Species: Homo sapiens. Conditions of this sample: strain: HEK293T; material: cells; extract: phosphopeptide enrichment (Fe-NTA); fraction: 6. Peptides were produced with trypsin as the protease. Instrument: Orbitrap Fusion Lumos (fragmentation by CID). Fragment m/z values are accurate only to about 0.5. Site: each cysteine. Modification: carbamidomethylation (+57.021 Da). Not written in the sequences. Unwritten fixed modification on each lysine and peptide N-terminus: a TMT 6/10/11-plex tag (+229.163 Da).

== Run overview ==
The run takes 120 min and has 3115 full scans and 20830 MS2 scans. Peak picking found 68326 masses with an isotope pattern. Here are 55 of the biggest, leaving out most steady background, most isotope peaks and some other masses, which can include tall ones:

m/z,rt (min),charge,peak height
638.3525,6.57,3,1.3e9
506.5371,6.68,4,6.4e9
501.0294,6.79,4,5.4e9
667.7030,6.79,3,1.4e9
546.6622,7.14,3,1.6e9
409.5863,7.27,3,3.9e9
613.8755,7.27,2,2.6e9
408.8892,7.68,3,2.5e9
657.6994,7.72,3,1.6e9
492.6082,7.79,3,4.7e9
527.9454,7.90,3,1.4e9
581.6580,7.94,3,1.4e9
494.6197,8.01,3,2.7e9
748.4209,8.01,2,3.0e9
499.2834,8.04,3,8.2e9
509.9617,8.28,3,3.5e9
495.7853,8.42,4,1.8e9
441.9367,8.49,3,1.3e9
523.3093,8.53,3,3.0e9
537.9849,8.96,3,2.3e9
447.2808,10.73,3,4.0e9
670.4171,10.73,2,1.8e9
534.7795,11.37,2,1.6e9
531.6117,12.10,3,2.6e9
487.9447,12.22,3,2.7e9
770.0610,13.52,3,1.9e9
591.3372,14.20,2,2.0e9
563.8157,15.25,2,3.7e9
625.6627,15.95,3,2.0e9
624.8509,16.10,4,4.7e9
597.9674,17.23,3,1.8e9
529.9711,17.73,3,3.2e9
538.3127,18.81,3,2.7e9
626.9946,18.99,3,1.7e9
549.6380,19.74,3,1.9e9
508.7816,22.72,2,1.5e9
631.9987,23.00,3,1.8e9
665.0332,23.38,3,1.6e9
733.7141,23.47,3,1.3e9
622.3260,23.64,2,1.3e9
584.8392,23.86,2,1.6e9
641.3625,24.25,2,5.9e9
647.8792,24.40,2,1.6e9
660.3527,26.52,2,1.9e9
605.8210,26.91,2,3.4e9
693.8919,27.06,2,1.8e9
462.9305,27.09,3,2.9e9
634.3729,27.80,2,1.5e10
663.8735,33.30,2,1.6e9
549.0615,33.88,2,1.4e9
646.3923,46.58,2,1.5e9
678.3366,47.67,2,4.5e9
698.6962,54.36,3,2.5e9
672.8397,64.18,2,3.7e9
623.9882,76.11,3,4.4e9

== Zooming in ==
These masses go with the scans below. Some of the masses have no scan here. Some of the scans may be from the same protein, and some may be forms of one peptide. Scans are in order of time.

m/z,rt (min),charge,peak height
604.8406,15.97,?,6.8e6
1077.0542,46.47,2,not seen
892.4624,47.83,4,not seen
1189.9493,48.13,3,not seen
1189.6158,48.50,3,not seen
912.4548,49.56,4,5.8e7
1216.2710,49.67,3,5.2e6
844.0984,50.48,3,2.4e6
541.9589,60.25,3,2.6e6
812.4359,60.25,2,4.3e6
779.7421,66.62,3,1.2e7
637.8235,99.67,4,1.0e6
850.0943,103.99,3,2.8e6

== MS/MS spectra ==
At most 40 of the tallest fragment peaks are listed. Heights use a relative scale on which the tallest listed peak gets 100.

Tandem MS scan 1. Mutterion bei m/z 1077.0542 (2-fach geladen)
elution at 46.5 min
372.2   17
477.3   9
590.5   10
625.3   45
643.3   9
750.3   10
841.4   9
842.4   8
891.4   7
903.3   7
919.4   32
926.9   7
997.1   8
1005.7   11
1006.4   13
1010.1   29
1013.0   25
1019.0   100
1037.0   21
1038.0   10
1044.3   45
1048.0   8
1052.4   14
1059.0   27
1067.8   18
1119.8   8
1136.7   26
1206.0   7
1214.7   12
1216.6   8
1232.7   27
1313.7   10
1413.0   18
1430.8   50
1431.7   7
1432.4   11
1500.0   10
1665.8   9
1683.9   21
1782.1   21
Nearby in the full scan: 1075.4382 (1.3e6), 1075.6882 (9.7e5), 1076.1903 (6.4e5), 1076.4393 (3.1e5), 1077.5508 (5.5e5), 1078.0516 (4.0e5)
Top hit: AAPSS(+79.97)PTPESPTMLTK [tentative] or AAPSSPT(+79.97)PESPTMLTK [speculative] or AAPSSPTPES(+79.97)PTMLTK [speculative]
The doubt is over which residue is modified.
Source protein: Inner centromere protein (INCENP, Q9NQS7)
Explained peaks, assuming the first:
mz,ion
372.2,b2
477.3,y2
590.5,y3
625.3,b5-H3PO4
750.3,y12-H3PO4²⁺
891.4,y14²⁺
903.3,b7-H2O
919.4,y6
926.9,y15²⁺
1006.4,y7
1067.8,p-H2O²⁺
1136.7,b10-H3PO4
1214.7,y9-H2O
1216.6,b10-H2O
1232.7,y9
1313.7,b11-H2O
1430.8,y11
1431.7,y11 isotope
1432.4,b12
1500.0,y12-H3PO4
1683.9,y14-H3PO4
1782.1,y14

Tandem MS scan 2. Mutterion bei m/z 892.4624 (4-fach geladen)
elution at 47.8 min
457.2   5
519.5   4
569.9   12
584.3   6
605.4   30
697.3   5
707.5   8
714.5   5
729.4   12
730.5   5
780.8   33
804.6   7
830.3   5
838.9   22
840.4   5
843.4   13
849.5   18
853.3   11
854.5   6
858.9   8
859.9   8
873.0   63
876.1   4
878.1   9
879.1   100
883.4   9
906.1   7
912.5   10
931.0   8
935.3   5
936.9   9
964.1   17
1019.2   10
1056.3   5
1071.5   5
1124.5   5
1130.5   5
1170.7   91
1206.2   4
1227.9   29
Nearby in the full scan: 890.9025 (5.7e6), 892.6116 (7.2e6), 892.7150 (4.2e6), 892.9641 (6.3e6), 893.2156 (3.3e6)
Top hit: TLSPTPASATAPTSQGIPTS(+79.97)DEESTPKK [speculative] or TLSPTPASATAPTSQGIPTSDEEST(+79.97)PKK [speculative] or TLSPTPASATAPTSQGIPT(+79.97)SDEESTPKK [speculative] or TLSPTPASATAPTSQGIPTSDEES(+79.97)TPKK [speculative]
The doubt is over which residue is modified.
Source protein: Inner centromere protein (INCENP, Q9NQS7)
Explained peaks, assuming the first:
mz,ion
830.3,y11-H3PO4²⁺
849.5,b16²⁺
879.1,y11²⁺
964.1,y13²⁺
1019.2,y14-H2O²⁺ or y5
1170.7,y17²⁺
1206.2,y18²⁺
1227.9,b11

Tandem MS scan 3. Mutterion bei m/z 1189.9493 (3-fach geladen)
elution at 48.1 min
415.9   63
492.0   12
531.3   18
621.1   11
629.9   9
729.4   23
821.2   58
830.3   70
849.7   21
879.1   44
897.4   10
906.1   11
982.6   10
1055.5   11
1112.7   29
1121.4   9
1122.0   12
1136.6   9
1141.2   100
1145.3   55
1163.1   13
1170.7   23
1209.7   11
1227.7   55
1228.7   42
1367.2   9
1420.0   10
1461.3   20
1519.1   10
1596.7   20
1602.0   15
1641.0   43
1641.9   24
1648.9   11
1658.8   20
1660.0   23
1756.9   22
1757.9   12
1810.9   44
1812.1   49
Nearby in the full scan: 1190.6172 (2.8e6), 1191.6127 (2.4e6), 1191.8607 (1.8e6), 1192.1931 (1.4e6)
Top hit: TLSPTPASATAPTSQGIPTS(+79.97)DEESTPKK via the M+1 peak [tentative] or TLSPTPASATAPTSQGIPT(+79.97)SDEESTPKK via the M+1 peak [speculative] or TLSPTPASATAPTSQGIPTSDEEST(+79.97)PKK via the M+1 peak [speculative] or TLSPTPASATAPTSQGIPTSDEES(+79.97)TPKK via the M+1 peak [speculative]
The doubt is over which residue is modified.
Source protein: Inner centromere protein (INCENP, Q9NQS7)
Explained peaks, assuming the first:
mz,ion
415.9,y3²⁺
531.3,b3
729.4,b5
821.2,b15²⁺
849.7,b16²⁺
879.1,y11²⁺
897.4,b7
906.1,b17²⁺
1055.5,b9
1122.0,y16²⁺
1170.7,y17²⁺
1209.7,b11-H2O
1227.7,b11
1228.7,b11 isotope
1420.0,y23²⁺
1461.3,y24-H2O²⁺
1519.1,y25²⁺
1596.7,b27²⁺
1641.0,b15
1641.9,b15 isotope
1658.8,y11-H3PO4
1660.0,y10
1756.9,y11
1757.9,y11 isotope
1810.9,b17

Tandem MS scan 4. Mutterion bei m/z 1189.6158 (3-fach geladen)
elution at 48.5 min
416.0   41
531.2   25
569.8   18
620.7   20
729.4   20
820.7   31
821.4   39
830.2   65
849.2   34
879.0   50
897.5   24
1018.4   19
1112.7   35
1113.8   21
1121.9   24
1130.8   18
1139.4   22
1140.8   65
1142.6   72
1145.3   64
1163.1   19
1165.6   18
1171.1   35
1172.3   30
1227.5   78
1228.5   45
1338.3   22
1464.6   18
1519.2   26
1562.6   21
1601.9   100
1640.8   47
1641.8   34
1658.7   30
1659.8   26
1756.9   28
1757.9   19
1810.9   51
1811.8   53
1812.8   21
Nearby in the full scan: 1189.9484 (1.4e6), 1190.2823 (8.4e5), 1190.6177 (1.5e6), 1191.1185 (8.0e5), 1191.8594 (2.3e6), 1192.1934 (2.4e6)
Top hit: TLSPTPASATAPTSQGIPTS(+79.97)DEESTPKK [tentative] or TLSPTPASATAPTSQGIPT(+79.97)SDEESTPKK [speculative] or TLSPTPASATAPTSQGIPTSDEEST(+79.97)PKK [speculative]
The doubt is over which residue is modified.
Source protein: Inner centromere protein (INCENP, Q9NQS7)
Explained peaks, assuming the first:
mz,ion
416.0,y3²⁺
531.2,b3
729.4,b5
821.4,b15²⁺
849.2,b16²⁺
879.0,y11²⁺
897.5,b7
1121.9,y16²⁺
1227.5,b11
1228.5,b11 isotope
1519.2,y25²⁺
1562.6,y26²⁺
1640.8,b15
1641.8,b15 isotope
1659.8,y10
1756.9,y11
1757.9,y11 isotope
1810.9,b17
1811.8,b17 isotope

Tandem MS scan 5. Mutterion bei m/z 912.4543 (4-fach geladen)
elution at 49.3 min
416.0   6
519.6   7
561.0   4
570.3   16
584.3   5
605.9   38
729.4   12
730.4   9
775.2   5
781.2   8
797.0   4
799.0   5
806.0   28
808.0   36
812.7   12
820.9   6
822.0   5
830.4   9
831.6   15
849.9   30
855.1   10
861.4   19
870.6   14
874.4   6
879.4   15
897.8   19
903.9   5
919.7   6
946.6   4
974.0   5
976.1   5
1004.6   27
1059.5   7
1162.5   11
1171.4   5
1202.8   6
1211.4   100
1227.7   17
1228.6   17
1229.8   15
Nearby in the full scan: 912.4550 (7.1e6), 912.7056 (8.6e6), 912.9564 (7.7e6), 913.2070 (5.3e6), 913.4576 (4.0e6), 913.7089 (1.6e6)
Top hit: no confident match

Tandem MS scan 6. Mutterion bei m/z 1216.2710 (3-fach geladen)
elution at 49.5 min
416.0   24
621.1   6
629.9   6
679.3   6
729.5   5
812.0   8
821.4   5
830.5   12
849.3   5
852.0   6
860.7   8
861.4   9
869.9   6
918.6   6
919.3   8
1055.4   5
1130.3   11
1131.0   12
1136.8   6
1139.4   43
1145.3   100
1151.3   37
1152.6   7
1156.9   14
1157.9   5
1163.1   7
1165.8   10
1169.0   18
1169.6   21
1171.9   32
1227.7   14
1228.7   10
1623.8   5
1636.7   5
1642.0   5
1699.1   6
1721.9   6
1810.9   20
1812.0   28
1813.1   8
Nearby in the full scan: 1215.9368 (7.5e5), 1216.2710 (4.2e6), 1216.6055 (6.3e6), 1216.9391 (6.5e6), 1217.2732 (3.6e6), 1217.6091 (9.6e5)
Top hit: TLSPTPASATAPTSQGIPTSDEES(+79.97)T(+79.97)PKK [speculative] or TLSPTPASATAPTSQGIPTS(+79.97)DEEST(+79.97)PKK [speculative] or TLSPTPASATAPTSQGIPT(+79.97)SDEEST(+79.97)PKK [speculative] or TLSPTPASATAPTSQGIPT(+79.97)S(+79.97)DEESTPKK [speculative]
The doubt is over which residue is modified.
Source protein: Inner centromere protein (INCENP, Q9NQS7), if the peptide is right
Explained peaks, assuming the first:
mz,ion
416.0,y3²⁺
729.5,b5
812.0,b15-H2O²⁺
830.5,y3
849.3,b16²⁺
869.9,y11-H3PO4²⁺
919.3,y11²⁺
1055.4,b9
1156.9,b10
1157.9,b10 isotope
1227.7,b11
1228.7,b11 isotope
1623.8,b15-NH3
1636.7,b27²⁺
1642.0,y10-H3PO4
1721.9,y10-H2O
1810.9,b17
1812.0,b17 isotope

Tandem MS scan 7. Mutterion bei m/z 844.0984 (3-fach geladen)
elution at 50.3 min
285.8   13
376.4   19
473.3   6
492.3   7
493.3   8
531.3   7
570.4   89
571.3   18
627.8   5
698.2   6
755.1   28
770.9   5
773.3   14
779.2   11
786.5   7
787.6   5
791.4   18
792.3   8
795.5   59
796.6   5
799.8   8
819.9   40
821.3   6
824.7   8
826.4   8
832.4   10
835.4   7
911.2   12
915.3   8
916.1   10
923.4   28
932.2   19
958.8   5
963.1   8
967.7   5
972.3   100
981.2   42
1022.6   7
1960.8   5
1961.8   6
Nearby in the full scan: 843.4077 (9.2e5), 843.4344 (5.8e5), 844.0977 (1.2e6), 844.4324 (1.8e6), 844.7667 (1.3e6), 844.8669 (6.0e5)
Top hit: TLSPSSGYSSQSGT(+79.97)PTLPPK [tentative] or TLSPSSGYSS(+79.97)QSGTPTLPPK [speculative] or TLSPSSGYS(+79.97)SQSGTPTLPPK [speculative] or TLSPSSGYSSQS(+79.97)GTPTLPPK [speculative]
The doubt is over which residue is modified.
Source protein: NHS-like protein 3 (NHSL3, Q9P206), if the peptide is right
Explained peaks, assuming the first:
mz,ion
285.8,y3²⁺
376.4,y1
473.3,y2
531.3,b3
570.4,y3
571.3,y3 isotope
755.1,y12²⁺
915.3,b16-H2O²⁺
932.2,b17-H3PO4²⁺
972.3,b17-H2O²⁺
981.2,b17²⁺
1022.6,b8
1960.8,b17
1961.8,b17 isotope

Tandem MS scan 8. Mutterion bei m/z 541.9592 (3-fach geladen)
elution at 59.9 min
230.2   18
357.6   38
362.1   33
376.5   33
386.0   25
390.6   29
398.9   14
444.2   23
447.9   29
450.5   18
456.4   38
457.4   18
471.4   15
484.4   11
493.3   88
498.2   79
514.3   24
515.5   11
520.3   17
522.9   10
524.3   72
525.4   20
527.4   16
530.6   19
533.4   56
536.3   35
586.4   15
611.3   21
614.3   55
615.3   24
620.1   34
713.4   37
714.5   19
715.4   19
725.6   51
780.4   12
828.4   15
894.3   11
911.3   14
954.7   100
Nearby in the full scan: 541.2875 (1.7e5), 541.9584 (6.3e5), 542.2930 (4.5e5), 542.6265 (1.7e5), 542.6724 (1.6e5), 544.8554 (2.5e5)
Top hit: LATVVGENGS(+79.97)VLR [good]
Source protein: Inner centromere protein (INCENP, Q9NQS7)
Explained peaks:
mz,ion
386.0,b6²⁺
450.5,b7²⁺
456.4,y8²⁺
586.4,a4
611.3,y5
614.3,b4
615.3,b4 isotope
620.1,b11-H3PO4²⁺
713.4,b5
714.5,b5 isotope
725.6,b12²⁺
894.3,y8-NH3
911.3,y8

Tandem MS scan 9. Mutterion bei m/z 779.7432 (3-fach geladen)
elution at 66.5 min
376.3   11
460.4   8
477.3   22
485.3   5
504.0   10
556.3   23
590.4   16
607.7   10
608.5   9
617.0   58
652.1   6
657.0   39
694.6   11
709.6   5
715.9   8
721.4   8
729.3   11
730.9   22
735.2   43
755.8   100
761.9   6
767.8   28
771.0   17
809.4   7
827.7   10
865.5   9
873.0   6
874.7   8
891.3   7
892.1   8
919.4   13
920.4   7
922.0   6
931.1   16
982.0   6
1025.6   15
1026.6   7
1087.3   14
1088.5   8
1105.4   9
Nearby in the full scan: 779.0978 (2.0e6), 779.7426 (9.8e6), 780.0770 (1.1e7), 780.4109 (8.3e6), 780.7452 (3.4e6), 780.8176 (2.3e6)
Top hit: ALAAPSSPTPES(+79.97)PTMLTK [fair] or ALAAPSS(+79.97)PTPESPTMLTK [speculative]
The doubt is over which residue is modified.
Source protein: Inner centromere protein (INCENP, Q9NQS7)
Explained peaks, assuming the first:
mz,ion
376.3,y1
460.4,y6²⁺ or y2-NH3
477.3,y2
485.3,b3
556.3,b4
590.4,y3
657.0,y9²⁺
709.6,b13-H3PO4²⁺
721.4,y4
755.8,y11²⁺
865.5,b15-H2O²⁺
874.7,b15²⁺
891.3,y14²⁺
922.0,b16-H2O²⁺
931.1,b16²⁺
1025.6,b9
1026.6,b9 isotope

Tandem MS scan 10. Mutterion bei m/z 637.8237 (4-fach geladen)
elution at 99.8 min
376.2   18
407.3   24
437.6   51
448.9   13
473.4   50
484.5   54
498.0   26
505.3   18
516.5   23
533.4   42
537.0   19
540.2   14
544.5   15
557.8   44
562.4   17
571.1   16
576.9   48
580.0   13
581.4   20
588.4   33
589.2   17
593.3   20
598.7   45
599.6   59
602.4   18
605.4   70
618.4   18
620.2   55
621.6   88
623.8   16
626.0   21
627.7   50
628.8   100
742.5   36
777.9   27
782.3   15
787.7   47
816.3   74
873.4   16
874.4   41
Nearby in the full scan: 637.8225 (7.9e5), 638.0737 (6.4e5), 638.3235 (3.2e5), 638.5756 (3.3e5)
Top hit: ILESITVS(+79.97)SLMAT(+79.97)PQDPK [speculative] or ILESITVSS(+79.97)LMAT(+79.97)PQDPK [speculative] or ILES(+79.97)ITVSSLMAT(+79.97)PQDPK [speculative] or ILESIT(+79.97)VSSLMAT(+79.97)PQDPK [speculative]
The doubt is over which residue is modified.
Source protein: Inner centromere protein (INCENP, Q9NQS7)
Explained peaks, assuming the first:
mz,ion
376.2,y1
407.3,y5²⁺
448.9,y6-H3PO4²⁺
473.4,y2
498.0,y6²⁺
533.4,y7²⁺
588.4,y3
589.2,y3 isotope
620.2,b9²⁺
742.5,b11²⁺
777.9,b12²⁺
782.3,y11²⁺

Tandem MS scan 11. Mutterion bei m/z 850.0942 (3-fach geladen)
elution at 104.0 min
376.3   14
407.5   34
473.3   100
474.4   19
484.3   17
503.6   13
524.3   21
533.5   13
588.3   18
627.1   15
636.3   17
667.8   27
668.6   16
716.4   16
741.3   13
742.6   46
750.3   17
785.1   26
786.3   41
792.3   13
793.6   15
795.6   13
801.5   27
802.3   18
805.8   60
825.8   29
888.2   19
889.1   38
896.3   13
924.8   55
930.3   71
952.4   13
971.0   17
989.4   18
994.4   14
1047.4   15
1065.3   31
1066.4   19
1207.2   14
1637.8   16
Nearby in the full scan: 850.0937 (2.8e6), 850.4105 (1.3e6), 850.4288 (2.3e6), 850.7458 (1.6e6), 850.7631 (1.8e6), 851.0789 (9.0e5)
Top hit: ILESITVS(+79.97)SLMAT(+79.97)PQDPK [speculative] or ILESITVSS(+79.97)LMAT(+79.97)PQDPK [speculative] or ILES(+79.97)ITVSSLMAT(+79.97)PQDPK [speculative] or ILESIT(+79.97)VSSLMAT(+79.97)PQDPK [speculative]
The doubt is over which residue is modified.
Source protein: Inner centromere protein (INCENP, Q9NQS7)
Explained peaks, assuming the first:
mz,ion
376.3,y1
407.5,y5²⁺
473.3,y2
474.4,y2 isotope
533.5,y7²⁺
588.3,y3
667.8,b10-H2O²⁺
716.4,y4
742.6,b11²⁺
896.3,y6-H3PO4
989.4,b16-H3PO4²⁺
994.4,y6
1047.4,y16²⁺ or y7-H2O
1065.3,y7
1066.4,y7 isotope
1637.8,b13-H3PO4

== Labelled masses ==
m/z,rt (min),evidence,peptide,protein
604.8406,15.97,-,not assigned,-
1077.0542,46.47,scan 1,AAPSS(+79.97)PTPESPTMLTK (site uncertain),INCENP
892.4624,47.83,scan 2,TLSPTPASATAPTSQGIPTS(+79.97)DEESTPKK (site uncertain),INCENP
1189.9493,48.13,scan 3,TLSPTPASATAPTSQGIPTS(+79.97)DEESTPKK via the M+1 peak (site uncertain),INCENP
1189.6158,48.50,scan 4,TLSPTPASATAPTSQGIPTS(+79.97)DEESTPKK (site uncertain),INCENP
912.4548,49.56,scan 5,not assigned,-
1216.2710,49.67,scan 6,TLSPTPASATAPTSQGIPTSDEES(+79.97)T(+79.97)PKK (only a guess),"INCENP, if the peptide is right"
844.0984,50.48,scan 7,TLSPSSGYSSQSGT(+79.97)PTLPPK (only a guess),"NHSL3, if the peptide is right"
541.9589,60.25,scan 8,LATVVGENGS(+79.97)VLR,INCENP
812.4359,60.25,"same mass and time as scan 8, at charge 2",LATVVGENGS(+79.97)VLR,INCENP
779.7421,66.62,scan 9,ALAAPSSPTPES(+79.97)PTMLTK (site uncertain),INCENP
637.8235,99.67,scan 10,ILESITVS(+79.97)SLMAT(+79.97)PQDPK (site uncertain),INCENP
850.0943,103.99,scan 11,ILESITVS(+79.97)SLMAT(+79.97)PQDPK (site uncertain),INCENP

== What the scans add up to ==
- Scans 1, 2, 3, 4, 8, 9, 10 and 11: 5 peptides of Inner centromere protein (INCENP, Q9NQS7). These scans cover residues 110-122, 137-154, 195-222 and 227-244 of its 918 residues. Scan 6 may belong here too.